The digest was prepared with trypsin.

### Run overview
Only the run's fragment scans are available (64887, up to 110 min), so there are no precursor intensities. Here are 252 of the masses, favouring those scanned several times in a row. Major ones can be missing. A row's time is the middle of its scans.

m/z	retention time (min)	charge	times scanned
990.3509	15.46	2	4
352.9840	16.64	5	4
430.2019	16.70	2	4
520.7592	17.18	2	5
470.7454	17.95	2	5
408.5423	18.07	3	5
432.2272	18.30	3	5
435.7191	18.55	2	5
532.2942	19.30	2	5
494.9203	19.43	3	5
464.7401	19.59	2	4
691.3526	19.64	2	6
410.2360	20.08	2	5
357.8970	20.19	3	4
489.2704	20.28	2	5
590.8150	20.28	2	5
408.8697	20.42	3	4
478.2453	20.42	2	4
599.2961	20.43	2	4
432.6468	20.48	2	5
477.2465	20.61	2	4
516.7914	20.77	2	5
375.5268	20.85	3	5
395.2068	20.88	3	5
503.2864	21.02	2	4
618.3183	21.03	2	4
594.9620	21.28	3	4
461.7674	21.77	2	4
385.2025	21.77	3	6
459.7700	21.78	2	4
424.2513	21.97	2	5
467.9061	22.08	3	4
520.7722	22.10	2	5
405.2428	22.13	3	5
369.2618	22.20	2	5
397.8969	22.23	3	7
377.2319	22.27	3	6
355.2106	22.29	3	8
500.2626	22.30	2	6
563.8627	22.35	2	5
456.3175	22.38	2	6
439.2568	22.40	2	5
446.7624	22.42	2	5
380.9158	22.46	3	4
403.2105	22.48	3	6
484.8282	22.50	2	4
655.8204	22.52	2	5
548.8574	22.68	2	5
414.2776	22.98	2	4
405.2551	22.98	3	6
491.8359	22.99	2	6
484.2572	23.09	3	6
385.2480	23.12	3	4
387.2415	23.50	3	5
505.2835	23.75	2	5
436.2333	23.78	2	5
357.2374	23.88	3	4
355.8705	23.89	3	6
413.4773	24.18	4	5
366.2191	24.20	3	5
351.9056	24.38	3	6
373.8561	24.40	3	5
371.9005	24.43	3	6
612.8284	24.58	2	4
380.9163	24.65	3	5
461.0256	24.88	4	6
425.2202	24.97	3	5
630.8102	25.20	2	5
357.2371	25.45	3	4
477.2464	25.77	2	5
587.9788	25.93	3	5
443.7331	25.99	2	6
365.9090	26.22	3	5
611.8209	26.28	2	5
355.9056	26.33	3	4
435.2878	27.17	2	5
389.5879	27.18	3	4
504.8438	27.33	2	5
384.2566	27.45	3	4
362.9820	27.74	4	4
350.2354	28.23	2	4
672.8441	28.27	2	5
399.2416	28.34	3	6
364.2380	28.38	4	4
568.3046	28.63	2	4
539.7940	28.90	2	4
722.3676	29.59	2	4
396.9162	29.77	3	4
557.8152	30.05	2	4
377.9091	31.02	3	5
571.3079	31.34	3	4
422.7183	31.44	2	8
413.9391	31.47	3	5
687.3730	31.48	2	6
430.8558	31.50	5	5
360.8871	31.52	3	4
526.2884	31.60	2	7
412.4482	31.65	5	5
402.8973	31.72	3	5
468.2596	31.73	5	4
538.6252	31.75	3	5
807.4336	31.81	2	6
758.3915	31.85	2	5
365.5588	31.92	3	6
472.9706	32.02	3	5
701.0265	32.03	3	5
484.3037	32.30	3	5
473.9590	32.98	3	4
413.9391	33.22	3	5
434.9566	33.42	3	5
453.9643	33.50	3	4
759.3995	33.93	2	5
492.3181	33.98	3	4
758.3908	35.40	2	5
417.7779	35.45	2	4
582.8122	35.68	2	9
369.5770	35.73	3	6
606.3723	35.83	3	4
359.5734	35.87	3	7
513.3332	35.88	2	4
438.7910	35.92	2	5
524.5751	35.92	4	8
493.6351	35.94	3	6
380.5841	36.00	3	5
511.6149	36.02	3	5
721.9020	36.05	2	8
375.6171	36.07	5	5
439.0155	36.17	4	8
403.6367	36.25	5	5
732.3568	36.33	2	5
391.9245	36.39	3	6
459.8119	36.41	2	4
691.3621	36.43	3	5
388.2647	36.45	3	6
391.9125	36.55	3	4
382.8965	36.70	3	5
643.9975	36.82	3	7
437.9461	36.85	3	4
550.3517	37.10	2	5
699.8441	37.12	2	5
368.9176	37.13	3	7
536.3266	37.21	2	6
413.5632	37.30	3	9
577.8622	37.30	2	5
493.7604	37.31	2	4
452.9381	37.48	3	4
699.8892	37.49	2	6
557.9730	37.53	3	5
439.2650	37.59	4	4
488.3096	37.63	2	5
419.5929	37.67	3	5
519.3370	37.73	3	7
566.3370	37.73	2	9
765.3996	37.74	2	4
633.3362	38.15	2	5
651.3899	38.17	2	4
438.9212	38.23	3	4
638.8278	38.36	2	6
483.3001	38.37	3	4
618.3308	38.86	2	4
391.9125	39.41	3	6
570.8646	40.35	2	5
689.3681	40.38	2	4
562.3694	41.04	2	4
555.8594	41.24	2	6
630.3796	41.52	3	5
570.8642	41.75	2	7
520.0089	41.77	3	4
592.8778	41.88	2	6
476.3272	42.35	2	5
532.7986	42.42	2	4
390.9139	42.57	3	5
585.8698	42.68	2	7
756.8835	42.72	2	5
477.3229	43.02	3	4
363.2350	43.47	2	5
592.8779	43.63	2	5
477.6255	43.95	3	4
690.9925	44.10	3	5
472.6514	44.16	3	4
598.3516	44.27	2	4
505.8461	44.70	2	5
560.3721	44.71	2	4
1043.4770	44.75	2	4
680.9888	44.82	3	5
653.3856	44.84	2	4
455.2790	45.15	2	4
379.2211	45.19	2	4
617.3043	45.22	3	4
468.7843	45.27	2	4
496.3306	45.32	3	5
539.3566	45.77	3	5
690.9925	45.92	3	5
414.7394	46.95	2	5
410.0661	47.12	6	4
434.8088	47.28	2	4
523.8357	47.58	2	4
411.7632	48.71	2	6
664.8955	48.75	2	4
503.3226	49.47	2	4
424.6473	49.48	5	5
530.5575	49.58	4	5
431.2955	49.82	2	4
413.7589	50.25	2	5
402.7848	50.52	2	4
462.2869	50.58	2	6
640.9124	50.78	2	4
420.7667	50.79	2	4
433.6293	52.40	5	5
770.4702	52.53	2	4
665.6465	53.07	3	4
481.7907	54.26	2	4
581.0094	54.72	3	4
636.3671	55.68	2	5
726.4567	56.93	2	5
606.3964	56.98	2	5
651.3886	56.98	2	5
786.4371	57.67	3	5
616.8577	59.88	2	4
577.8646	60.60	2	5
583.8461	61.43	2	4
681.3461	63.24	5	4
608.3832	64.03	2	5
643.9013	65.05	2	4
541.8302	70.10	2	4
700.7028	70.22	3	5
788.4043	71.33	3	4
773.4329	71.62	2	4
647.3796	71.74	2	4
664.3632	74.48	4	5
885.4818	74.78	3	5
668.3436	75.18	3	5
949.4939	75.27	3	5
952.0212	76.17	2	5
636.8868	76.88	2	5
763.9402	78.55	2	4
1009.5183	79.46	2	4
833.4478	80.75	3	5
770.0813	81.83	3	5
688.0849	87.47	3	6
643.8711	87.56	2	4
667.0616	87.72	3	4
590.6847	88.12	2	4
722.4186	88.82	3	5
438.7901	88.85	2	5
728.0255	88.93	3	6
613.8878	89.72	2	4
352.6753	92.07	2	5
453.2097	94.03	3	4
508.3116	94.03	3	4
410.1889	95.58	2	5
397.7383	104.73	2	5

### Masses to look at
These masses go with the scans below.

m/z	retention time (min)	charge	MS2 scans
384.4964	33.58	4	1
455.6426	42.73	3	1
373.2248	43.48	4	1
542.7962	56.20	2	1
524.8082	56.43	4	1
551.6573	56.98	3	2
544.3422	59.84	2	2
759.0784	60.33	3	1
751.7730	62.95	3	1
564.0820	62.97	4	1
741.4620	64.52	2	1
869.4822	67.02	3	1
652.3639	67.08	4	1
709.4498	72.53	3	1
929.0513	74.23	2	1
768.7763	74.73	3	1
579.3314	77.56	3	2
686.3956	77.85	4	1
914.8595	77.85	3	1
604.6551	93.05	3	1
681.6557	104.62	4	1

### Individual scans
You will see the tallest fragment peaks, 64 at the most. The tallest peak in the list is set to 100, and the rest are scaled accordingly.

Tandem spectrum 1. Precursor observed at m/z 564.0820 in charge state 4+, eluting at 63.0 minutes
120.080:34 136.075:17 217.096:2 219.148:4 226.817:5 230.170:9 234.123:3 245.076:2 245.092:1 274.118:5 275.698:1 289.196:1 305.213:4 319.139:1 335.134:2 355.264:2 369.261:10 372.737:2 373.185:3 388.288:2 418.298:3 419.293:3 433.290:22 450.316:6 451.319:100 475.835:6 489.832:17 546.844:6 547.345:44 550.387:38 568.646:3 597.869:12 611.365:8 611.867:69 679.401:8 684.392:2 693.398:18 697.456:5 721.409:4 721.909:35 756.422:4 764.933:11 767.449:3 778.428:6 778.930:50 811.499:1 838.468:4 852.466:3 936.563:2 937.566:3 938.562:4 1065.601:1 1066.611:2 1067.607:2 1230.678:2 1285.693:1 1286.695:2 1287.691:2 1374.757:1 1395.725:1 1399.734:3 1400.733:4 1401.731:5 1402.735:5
Proposed peptide: [+304.2071]-K[+304.2071]QIDEYGNFVK[+304.2071]
How sure: 99%
Could also be: none found
Peak annotations:
451.32	y1
550.39	y2
275.70	y2^2
697.46	y3
811.50	y4
369.26	b1^2
433.29	b2^2
489.83	b3^2
547.35	b4^2
611.87	b5^2
693.40	b6^2
721.91	b7^2
778.93	b8^2
852.47	b9^2
684.39	b6-H2O^2
245.08	internal-DE
319.14	internal-GNF
335.13	internal-YGN
120.08	Imm-F
136.08	Imm-Y
305.21	whole tag

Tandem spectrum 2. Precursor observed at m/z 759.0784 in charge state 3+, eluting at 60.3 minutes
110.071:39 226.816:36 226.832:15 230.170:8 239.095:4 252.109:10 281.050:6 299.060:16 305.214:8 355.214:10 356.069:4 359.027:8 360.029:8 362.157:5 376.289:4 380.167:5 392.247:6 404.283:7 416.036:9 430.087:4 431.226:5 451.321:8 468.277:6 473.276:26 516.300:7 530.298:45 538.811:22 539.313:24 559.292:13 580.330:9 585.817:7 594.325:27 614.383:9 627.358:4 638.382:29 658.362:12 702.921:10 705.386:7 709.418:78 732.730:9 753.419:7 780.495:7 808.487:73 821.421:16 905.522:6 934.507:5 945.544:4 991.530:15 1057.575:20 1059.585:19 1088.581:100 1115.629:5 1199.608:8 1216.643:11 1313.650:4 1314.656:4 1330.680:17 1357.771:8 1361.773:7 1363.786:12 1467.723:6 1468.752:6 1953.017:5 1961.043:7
Proposed peptide: [+304.2071]-SFVAVHNQPGLYVGQQAR
How sure: 99%
Could also be: none found
Peak annotations:
559.29	y5
658.36	y6
821.42	y7
934.51	y8
991.53	y9
1088.58	y10
1216.64	y11
1330.68	y12
392.25	b1
539.31	b2
638.38	b3
709.42	b4
808.49	b5
945.54	b6
473.28	b6^2
1059.59	b7
530.30	b7^2
594.33	b8^2
1199.61	y11-NH3
1313.65	y12-NH3
585.82	b8-NH3^2
780.50	a5
252.11	internal-HN
380.17	internal-HNQ
431.23	internal-PGLY
110.07	Imm-H
305.21	whole tag
1314.66	y12-NH3 M+1

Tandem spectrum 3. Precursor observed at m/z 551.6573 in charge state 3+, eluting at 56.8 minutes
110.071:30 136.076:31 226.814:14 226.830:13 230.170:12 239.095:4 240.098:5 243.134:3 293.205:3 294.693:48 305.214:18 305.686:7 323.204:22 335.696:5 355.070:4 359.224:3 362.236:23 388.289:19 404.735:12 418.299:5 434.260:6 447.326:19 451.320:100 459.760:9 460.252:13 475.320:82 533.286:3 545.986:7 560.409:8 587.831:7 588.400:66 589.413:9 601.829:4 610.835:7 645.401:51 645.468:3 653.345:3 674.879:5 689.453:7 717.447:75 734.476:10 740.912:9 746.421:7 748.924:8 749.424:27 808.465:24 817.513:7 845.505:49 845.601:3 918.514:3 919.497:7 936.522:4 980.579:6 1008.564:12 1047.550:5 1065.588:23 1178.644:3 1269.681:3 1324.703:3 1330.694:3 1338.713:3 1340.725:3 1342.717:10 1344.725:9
Proposed peptide: [+304.2071]-GILEQYGHK[+304.2071]
How sure: 99%
Could also be: none found
Peak annotations:
451.32	y1
294.69	y2^2
645.40	y3
323.20	y3^2
808.47	y4
404.74	y4^2
936.52	y5
533.29	y6^2
1178.64	y7
362.24	b1
475.32	b2
588.40	b3
717.45	b4
845.51	b5
1008.56	b6
1065.59	b7
601.83	b8^2
919.50	y5-NH3
460.25	y5-NH3^2
1047.55	y6-H2O
447.33	a2
560.41	a3
689.45	a4
817.51	a5
980.58	a6
545.99	precursor-NH3^3
243.13	internal-LE
110.07	Imm-H
136.08	Imm-Y
305.21	whole tag

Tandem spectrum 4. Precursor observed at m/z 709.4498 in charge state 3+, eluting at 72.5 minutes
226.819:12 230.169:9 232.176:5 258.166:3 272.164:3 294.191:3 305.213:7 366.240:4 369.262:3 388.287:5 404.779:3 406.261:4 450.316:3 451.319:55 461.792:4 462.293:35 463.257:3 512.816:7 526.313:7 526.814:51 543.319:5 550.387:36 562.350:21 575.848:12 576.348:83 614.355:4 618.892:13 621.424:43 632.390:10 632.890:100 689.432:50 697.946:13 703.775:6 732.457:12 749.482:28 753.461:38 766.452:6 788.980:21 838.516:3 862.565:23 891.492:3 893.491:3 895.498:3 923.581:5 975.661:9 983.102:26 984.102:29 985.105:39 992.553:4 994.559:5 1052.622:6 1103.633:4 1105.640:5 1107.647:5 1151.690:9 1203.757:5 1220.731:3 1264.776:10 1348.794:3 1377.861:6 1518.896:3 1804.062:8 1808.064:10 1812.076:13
Proposed peptide: [+304.2071]-K[+304.2071]ADEVLLQAVK[+304.2071]
How sure: 99%
Could also be: none found
Peak annotations:
451.32	y1
550.39	y2
621.42	y3
749.48	y4
862.57	y5
1203.76	y8
369.26	b1^2
404.78	b2^2
923.58	b3
462.29	b3^2
1052.62	b4
526.81	b4^2
1151.69	b5
576.35	b5^2
1264.78	b6
632.89	b6^2
1377.86	b7
689.43	b7^2
753.46	b8^2
788.98	b9^2
838.52	b10^2
732.46	y4-NH3
703.78	precursor-NH3^3
305.21	whole tag

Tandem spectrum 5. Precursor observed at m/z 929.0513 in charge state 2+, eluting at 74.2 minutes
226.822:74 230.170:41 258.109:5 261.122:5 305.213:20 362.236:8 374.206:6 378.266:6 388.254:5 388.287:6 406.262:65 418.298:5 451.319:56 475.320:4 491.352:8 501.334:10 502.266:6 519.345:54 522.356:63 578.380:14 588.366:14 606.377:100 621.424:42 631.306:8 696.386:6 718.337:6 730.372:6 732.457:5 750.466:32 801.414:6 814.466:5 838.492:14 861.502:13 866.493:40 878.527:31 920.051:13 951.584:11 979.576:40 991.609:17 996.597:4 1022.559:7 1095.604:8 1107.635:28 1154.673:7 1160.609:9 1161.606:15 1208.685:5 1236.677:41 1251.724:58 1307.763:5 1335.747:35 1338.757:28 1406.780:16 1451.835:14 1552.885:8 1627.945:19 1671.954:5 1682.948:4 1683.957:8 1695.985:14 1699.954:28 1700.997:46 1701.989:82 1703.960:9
Proposed peptide: [+304.2071]-TLSPYLQEVAK[+304.2071]
How sure: 99%
Could also be: none found
Peak annotations:
451.32	y1
522.36	y2
621.42	y3
750.47	y4
878.53	y5
991.61	y6
1154.67	y7
1251.72	y8
1338.76	y9
1451.84	y10
406.26	b1
519.35	b2
606.38	b3
866.49	b5
979.58	b6
1107.64	b7
1236.68	b8
1335.75	b9
1406.78	b10
732.46	y4-H2O
861.50	y5-NH3
501.33	b2-H2O
588.37	b3-H2O
378.27	a1
491.35	a2
578.38	a3
838.49	a5
951.58	a6
1208.69	a8
920.05	precursor-H2O^2
258.11	internal-QE
261.12	internal-PY
374.21	internal-PYL
502.27	internal-PYLQ
631.31	internal-PYLQE
730.37	internal-PYLQEV
305.21	whole tag

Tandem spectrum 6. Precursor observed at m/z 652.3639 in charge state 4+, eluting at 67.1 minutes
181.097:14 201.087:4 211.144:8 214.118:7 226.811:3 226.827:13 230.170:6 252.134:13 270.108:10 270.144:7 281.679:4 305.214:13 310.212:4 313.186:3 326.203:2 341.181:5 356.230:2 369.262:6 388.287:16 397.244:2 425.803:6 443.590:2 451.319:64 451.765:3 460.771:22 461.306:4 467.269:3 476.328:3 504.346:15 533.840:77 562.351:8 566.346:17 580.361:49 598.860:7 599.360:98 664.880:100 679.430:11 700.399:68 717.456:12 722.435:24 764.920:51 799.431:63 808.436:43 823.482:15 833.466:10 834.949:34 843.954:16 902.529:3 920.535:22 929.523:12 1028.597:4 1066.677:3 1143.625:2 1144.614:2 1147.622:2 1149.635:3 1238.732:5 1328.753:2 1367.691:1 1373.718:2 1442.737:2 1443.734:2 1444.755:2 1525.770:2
Proposed peptide: [+304.2071]-K[+304.2071]ITDMMAESAPTAAEK[+304.2071]
How sure: 99%
Could also be: none found
Peak annotations:
451.32	y1
580.36	y2
326.20	y3^2
722.44	y4
823.48	y5
920.54	y6
460.77	y6^2
369.26	b1^2
425.80	b2^2
476.33	b3^2
1066.68	b4
533.84	b4^2
599.36	b5^2
1328.75	b6
664.88	b6^2
700.40	b7^2
764.92	b8^2
808.44	b9^2
843.95	b10^2
562.35	y2-H2O
281.68	y2-H2O^2
902.53	y6-H2O
451.77	y6-H2O^2
799.43	b9-H2O^2
834.95	b10-H2O^2
201.09	internal-AE
252.13	internal-APT-H2O
270.14	internal-APT
341.18	internal-APTA
305.21	whole tag

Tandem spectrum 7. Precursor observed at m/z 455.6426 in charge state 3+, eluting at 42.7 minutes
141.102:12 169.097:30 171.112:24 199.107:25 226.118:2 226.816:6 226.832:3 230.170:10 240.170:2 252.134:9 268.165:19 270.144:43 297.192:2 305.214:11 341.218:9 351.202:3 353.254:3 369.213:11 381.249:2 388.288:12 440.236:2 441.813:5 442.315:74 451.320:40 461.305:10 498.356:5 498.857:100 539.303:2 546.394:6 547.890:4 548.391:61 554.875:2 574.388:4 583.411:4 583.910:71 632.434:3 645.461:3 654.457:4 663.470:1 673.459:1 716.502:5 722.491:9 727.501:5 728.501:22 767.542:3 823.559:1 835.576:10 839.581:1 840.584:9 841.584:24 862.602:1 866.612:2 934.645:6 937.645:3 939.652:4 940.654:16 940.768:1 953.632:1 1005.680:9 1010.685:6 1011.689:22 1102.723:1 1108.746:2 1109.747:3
Proposed peptide: TPAVIK[+304.2071]K[+304.2071]
How sure: 99%
Could also be: none found
Peak annotations:
451.32	y1
442.32	y2^2
498.86	y3^2
548.39	y4^2
583.91	y5^2
632.43	y6^2
199.11	b2
270.14	b3
369.21	b4
252.13	b3-H2O
351.20	b4-H2O
171.11	a2
341.22	a4
141.10	internal-PA-CO
169.10	internal-PA
268.17	internal-PAV
381.25	internal-PAVI
546.39	internal-IK[+304.2071]
645.46	internal-VIK[+304.2071]
716.50	internal-AVIK[+304.2071]
305.21	whole tag

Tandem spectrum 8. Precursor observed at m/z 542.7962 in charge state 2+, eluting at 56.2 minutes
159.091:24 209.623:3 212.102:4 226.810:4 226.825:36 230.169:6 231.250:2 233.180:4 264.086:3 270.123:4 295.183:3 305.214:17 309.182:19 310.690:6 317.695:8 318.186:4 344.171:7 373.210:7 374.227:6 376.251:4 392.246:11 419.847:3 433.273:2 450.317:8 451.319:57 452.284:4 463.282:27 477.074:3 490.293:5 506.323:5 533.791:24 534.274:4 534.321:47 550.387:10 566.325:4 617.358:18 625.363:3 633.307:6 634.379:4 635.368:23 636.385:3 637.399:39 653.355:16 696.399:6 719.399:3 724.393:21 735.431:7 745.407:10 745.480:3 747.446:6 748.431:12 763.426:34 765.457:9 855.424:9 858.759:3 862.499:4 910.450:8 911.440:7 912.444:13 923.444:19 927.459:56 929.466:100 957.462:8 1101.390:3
Proposed peptide: [+304.2071]-FGGSAWR
How sure: 90%
Could also be: none found
Peak annotations:
633.31	y6
452.28	b1
566.33	b3
653.36	b4
724.39	b5
344.17	y2-NH3
625.36	a4
696.40	a5
533.79	precursor-H2O^2
534.27	precursor-NH3^2
159.09	Imm-W
305.21	whole tag

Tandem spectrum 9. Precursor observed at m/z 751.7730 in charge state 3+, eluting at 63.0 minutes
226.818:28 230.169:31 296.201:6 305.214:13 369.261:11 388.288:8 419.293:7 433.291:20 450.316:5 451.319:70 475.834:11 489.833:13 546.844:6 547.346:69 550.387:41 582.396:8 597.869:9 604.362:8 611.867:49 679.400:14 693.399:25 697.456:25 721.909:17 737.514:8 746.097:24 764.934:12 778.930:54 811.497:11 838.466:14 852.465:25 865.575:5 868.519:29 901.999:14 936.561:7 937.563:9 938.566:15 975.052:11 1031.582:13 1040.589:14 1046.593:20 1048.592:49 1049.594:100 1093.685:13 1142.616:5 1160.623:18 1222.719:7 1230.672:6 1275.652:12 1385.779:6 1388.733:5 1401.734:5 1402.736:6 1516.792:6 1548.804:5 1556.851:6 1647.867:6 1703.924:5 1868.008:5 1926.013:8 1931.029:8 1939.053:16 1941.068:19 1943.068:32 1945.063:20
Same neutral mass as scan 1, at another charge and at about the same time. Recurring here: scan 1's b6^2, b7^2, b8^2, b9^2, y1, y2, y3 and y4.
Proposed peptide: [+304.2071]-K[+304.2071]QIDEYGNFVK[+304.2071]
How sure: 99%
Could also be: none found
Peak annotations:
451.32	y1
550.39	y2
697.46	y3
811.50	y4
868.52	y5
1031.58	y6
1160.62	y7
1275.65	y8
1388.73	y9
1516.79	y10
737.51	b1
369.26	b1^2
865.58	b2
433.29	b2^2
489.83	b3^2
1093.69	b4
547.35	b4^2
1222.72	b5
611.87	b5^2
1385.78	b6
693.40	b6^2
721.91	b7^2
1556.85	b8
778.93	b8^2
1703.92	b9
852.47	b9^2
902.00	b10^2
1142.62	y7-H2O
746.10	precursor-NH3^3
305.21	whole tag

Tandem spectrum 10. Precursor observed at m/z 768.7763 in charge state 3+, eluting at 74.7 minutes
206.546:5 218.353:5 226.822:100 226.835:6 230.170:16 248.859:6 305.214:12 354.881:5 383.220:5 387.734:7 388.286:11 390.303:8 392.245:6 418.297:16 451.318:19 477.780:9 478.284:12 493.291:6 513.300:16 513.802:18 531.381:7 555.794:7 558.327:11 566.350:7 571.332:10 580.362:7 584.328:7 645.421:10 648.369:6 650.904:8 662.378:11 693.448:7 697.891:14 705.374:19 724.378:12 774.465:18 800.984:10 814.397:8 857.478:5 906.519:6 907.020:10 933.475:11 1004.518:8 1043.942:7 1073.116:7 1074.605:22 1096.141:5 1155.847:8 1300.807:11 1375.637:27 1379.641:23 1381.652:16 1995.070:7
Proposed peptide: [+304.2071]-STPDVEAPSLK[+304.2071]PLWR
How sure: 90%
Could also be: none found
Peak annotations:
571.33	y4
1300.81	y8
650.90	y8^2
906.52	y13^2
392.25	b1
493.29	b2
705.37	b4
933.48	b6
1004.52	b7
907.02	b12-H2O^2
305.21	whole tag

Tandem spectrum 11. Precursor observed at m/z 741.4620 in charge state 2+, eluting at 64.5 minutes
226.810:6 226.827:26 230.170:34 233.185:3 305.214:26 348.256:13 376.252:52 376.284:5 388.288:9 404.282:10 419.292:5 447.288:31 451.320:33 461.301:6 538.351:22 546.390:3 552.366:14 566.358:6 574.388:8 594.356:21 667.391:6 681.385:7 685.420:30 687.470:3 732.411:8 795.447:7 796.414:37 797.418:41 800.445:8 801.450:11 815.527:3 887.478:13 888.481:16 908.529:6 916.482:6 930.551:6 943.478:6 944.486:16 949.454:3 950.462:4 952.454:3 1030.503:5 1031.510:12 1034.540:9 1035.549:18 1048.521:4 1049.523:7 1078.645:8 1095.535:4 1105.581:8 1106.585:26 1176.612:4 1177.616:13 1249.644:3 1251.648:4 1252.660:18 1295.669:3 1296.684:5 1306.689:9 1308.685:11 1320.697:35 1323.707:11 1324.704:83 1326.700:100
Proposed peptide: [+304.2071]-VGILQDTK[+304.2071]
How sure: 90%
Could also be: none found
Peak annotations:
451.32	y1
552.37	y2
667.39	y3
795.45	y4
908.53	y5
1078.65	y7
404.28	b1
461.30	b2
574.39	b3
687.47	b4
815.53	b5
930.55	b6
376.28	a1
546.39	a3
305.21	whole tag
Further peaks fit a co-eluting peptide: [+304.2071]-AAFSDFSK[+304.2071] (2+), giving b2 447.29, y2 538.35, b3 594.36, b4 681.39, y3 685.42, b5 796.41, y4 800.45, y5 887.48, b6 943.48, y6 1034.54, y7 1105.58

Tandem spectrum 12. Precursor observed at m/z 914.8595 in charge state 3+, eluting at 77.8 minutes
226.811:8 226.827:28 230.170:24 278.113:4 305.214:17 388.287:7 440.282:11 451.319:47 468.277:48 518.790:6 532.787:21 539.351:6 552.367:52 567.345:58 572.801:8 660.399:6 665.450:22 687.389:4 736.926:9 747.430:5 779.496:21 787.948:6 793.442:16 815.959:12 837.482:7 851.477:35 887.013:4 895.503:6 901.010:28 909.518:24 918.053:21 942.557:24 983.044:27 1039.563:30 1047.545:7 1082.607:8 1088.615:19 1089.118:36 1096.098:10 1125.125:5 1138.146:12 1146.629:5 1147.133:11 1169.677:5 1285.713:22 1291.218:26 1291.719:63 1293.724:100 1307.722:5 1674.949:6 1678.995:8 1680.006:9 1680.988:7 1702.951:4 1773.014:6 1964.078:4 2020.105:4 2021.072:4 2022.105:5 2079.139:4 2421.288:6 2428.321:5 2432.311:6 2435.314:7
Proposed peptide: [+304.2071]-YVPEDRPIVVTGAVYNLTK[+304.2071]
How sure: 99%
Could also be: none found
Peak annotations:
451.32	y1
552.37	y2
665.45	y3
779.50	y4
942.56	y5
1169.68	y8
1679.00	y13
918.05	y14^2
1088.62	y17^2
1138.15	y18^2
468.28	b1
567.35	b2
793.44	b4
532.79	b6^2
687.39	b9^2
736.93	b10^2
815.96	b12^2
851.48	b13^2
901.01	b14^2
1964.08	b15
1039.56	b16^2
1096.10	b17^2
1146.63	b18^2
1047.55	b6-NH3
572.80	b7-NH3^2
440.28	a1
539.35	a2
278.11	internal-YN
305.21	whole tag
1089.12	y17^2 M+1
1147.13	b18^2 M+1
1680.01	y13 M+1

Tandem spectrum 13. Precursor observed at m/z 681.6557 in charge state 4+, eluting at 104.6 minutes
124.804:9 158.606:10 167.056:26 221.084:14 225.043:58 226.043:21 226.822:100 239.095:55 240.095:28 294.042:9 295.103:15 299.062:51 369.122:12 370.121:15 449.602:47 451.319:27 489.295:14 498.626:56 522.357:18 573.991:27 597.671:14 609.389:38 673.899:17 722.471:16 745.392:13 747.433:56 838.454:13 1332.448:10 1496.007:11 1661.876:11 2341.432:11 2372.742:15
Proposed peptide: no peptide assigned

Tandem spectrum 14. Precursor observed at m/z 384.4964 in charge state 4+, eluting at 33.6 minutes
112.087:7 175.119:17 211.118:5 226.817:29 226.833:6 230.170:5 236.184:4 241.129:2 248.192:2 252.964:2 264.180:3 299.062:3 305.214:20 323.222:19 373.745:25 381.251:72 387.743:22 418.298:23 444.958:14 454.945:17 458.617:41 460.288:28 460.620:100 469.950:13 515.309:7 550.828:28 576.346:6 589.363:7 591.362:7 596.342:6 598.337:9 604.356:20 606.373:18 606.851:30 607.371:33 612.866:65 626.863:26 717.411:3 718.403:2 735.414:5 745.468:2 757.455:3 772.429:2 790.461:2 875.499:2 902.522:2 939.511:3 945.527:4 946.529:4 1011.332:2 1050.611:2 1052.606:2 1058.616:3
Proposed peptide: [+304.2071]-LAREPGK[+304.2071]R
How sure: 40%
Could also be: none found
Peak annotations:
175.12	y1
381.25	y4^2
418.30	b1
323.22	b3^2
387.74	b4^2
515.31	y6-NH3^2
550.83	y7-NH3^2
757.46	b4-NH3
112.09	Imm-R-NH3
305.21	whole tag

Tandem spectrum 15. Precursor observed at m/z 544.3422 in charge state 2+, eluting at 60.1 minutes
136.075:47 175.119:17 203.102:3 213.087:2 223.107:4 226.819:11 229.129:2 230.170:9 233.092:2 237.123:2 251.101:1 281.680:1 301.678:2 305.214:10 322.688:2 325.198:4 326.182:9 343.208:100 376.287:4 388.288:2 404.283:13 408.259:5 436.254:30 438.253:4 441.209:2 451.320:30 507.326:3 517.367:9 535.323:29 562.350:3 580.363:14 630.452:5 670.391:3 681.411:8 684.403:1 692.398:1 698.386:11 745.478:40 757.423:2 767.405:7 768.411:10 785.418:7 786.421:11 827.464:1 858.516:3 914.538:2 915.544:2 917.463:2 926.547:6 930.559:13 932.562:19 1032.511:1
Proposed peptide: [+304.2071]-VLLDPAR
How sure: 85%
Could also be: [+304.2071]-VILDPAR, 5%
Leucine and isoleucine cannot be told apart here.
Peak annotations, assuming the first:
175.12	y1
343.21	y3
684.40	y6
404.28	b1
517.37	b2
630.45	b3
745.48	b4
229.13	y2-NH3
325.20	y3-H2O
326.18	y3-NH3
441.21	y4-NH3
376.29	a1
305.21	whole tag

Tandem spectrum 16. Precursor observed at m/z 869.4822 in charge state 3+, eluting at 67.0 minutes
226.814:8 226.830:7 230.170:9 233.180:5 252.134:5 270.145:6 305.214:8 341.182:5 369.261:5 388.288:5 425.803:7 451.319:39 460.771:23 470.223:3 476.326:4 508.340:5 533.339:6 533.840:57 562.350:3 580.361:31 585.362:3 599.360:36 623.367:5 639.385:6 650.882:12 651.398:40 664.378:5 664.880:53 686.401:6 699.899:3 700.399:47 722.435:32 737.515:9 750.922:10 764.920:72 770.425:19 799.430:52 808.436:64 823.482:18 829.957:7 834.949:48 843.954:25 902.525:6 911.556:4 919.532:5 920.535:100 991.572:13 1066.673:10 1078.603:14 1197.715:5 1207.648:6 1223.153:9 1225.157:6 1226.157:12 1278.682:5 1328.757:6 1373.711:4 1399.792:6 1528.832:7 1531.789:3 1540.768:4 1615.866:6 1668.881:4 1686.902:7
The same neutral mass as scan 6, in a different charge state and at about the same time. Shared peaks include scan 6's b9^2, b10^2, y1, y2, y4, y5, y6 and y6^2.
Proposed peptide: [+304.2071]-K[+304.2071]ITDMMAESAPTAAEK[+304.2071]
How sure: 99%
Could also be: none found
Peak annotations:
451.32	y1
580.36	y2
651.40	y3
722.44	y4
823.48	y5
920.54	y6
460.77	y6^2
991.57	y7
1078.60	y8
1207.65	y9
1278.68	y10
1540.77	y12
737.52	b1
369.26	b1^2
425.80	b2^2
476.33	b3^2
1066.67	b4
533.84	b4^2
1197.72	b5
599.36	b5^2
1328.76	b6
664.88	b6^2
1399.79	b7
700.40	b7^2
1528.83	b8
764.92	b8^2
1615.87	b9
808.44	b9^2
1686.90	b10
843.95	b10^2
562.35	y2-H2O
902.53	y6-H2O
799.43	b9-H2O^2
1668.88	b10-H2O
834.95	b10-H2O^2
252.13	internal-APT-H2O
270.15	internal-APT
341.18	internal-APTA
470.22	internal-PTAAE
305.21	whole tag

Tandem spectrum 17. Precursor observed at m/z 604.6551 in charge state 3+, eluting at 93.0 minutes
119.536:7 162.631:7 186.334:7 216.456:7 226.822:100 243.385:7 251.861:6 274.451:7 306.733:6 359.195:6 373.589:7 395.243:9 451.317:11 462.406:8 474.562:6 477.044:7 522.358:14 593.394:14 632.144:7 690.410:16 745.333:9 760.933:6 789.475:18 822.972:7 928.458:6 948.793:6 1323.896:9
Proposed peptide: no confident match

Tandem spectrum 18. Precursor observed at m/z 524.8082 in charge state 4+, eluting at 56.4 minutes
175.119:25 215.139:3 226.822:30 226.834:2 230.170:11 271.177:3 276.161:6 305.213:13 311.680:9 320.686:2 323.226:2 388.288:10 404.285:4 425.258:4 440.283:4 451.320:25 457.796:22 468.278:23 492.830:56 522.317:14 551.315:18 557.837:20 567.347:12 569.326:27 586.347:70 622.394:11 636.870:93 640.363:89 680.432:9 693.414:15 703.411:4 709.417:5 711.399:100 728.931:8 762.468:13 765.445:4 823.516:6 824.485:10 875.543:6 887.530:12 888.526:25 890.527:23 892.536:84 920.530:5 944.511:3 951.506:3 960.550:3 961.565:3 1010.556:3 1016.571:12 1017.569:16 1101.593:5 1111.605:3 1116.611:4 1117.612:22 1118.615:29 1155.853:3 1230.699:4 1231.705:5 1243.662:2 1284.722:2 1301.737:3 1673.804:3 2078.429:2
Proposed peptide: [+304.2071]-YTAAITGAEGK[+304.2071]IHR
How sure: 99%
Could also be: none found
Peak annotations:
175.12	y1
425.26	y3
457.80	y5^2
522.32	y6^2
557.84	y7^2
586.35	y8^2
636.87	y9^2
693.41	y10^2
728.93	y11^2
468.28	b1
569.33	b2
640.36	b3
711.40	b4
824.49	b5
551.32	b2-H2O
440.28	a1
215.14	internal-IT
305.21	whole tag

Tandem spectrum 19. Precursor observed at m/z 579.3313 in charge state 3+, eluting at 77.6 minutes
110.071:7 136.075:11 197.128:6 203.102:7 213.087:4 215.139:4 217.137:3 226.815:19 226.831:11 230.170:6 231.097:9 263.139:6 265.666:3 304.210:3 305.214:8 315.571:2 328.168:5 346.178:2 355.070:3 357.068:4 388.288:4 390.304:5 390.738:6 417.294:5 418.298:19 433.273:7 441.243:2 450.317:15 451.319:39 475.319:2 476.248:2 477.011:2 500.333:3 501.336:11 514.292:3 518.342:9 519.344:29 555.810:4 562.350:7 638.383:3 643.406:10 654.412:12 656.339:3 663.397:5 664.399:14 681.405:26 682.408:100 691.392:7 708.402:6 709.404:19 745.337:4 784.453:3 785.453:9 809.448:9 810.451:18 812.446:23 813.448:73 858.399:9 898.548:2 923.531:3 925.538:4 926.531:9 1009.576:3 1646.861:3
Proposed peptide: [+304.2071]-LTYMLTEEK[+304.2071]
How sure: 60%
Could also be: [+304.2071]-LTYMITEEK[+304.2071], 35%
Leucine and isoleucine cannot be told apart here.
Peak annotations, assuming the first:
451.32	y1
709.40	y3
810.45	y4
923.53	y5
418.30	b1
519.34	b2
682.41	b3
813.45	b4
926.53	b5
562.35	y2-H2O
691.39	y3-H2O
501.34	b2-H2O
664.40	b3-H2O
1009.58	b6-H2O
390.30	a1
654.41	a3
785.45	a4
197.13	internal-LT-H2O
203.10	internal-TE-CO
213.09	internal-TE-H2O
215.14	internal-LT
231.10	internal-TE
328.17	internal-MLT-H2O
346.18	internal-MLT
136.08	Imm-Y
305.21	whole tag

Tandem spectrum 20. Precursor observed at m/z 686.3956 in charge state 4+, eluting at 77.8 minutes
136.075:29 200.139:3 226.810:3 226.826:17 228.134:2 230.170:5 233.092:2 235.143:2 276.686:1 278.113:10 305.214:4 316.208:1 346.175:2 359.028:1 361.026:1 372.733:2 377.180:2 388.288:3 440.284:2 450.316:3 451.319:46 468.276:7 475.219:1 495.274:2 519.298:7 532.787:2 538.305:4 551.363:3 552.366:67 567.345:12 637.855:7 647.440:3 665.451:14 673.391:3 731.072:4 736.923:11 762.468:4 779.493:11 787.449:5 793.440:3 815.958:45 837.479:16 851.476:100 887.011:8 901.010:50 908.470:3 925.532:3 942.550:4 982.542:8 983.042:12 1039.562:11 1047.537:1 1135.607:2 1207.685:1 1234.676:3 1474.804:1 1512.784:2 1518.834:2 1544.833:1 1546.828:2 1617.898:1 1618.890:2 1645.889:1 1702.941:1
Same neutral mass as scan 12, at another charge and at about the same time. Recurring here: that scan's b13^2, b14^2, b16^2, y1, y2, y3, y4 and y5.
Proposed peptide: [+304.2071]-YVPEDRPIVVTGAVYNLTK[+304.2071]
How sure: 99%
Could also be: none found
Peak annotations:
451.32	y1
552.37	y2
276.69	y2^2
665.45	y3
779.49	y4
942.55	y5
468.28	b1
567.35	b2
793.44	b4
908.47	b5
532.79	b6^2
637.86	b8^2
736.92	b10^2
787.45	b11^2
815.96	b12^2
851.48	b13^2
901.01	b14^2
982.54	b15^2
1039.56	b16^2
647.44	y3-H2O
762.47	y4-NH3
925.53	y5-NH3
1047.54	b6-NH3
440.28	a1
200.14	internal-NL-CO
228.13	internal-NL
278.11	internal-YN
377.18	internal-VYN
136.08	Imm-Y
305.21	whole tag
983.04	b15^2 M+1

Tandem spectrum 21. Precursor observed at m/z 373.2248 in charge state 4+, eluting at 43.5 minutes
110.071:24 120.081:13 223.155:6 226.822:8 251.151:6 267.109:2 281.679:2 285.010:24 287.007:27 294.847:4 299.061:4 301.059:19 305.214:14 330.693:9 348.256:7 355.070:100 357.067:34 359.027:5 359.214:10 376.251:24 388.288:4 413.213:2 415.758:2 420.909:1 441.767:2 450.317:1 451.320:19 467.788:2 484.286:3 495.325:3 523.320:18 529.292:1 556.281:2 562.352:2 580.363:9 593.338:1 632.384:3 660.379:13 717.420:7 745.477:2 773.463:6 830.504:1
Proposed peptide: [+304.2071]-AFHIHEK[+304.2071]
How sure: 99%
Could also be: none found
Peak annotations:
451.32	y1
580.36	y2
717.42	y3
359.21	y3^2
830.50	y4
415.76	y4^2
484.29	y5^2
376.25	b1
523.32	b2
660.38	b3
330.69	b3^2
773.46	b4
562.35	y2-H2O
281.68	y2-H2O^2
348.26	a1
495.33	a2
632.38	a3
110.07	Imm-H
120.08	Imm-F
305.21	whole tag

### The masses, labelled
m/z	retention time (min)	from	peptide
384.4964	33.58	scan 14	[+304.2071]-LAREPGK[+304.2071]R (only a guess)
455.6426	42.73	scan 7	TPAVIK[+304.2071]K[+304.2071]
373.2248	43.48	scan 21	[+304.2071]-AFHIHEK[+304.2071]
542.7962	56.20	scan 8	[+304.2071]-FGGSAWR
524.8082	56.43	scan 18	[+304.2071]-YTAAITGAEGK[+304.2071]IHR
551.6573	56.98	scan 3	[+304.2071]-GILEQYGHK[+304.2071]
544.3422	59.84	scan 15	[+304.2071]-VLLDPAR
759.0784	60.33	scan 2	[+304.2071]-SFVAVHNQPGLYVGQQAR
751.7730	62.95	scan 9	[+304.2071]-K[+304.2071]QIDEYGNFVK[+304.2071]
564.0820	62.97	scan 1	[+304.2071]-K[+304.2071]QIDEYGNFVK[+304.2071]
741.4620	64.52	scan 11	[+304.2071]-VGILQDTK[+304.2071]
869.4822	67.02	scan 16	[+304.2071]-K[+304.2071]ITDMMAESAPTAAEK[+304.2071]
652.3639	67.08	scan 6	[+304.2071]-K[+304.2071]ITDMMAESAPTAAEK[+304.2071]
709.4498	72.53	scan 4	[+304.2071]-K[+304.2071]ADEVLLQAVK[+304.2071]
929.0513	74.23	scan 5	[+304.2071]-TLSPYLQEVAK[+304.2071]
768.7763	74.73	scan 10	[+304.2071]-STPDVEAPSLK[+304.2071]PLWR
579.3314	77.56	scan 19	[+304.2071]-LTYMLTEEK[+304.2071] (I or L uncertain)
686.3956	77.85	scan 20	[+304.2071]-YVPEDRPIVVTGAVYNLTK[+304.2071]
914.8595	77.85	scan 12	[+304.2071]-YVPEDRPIVVTGAVYNLTK[+304.2071]
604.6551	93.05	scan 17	unknown
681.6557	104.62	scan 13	unknown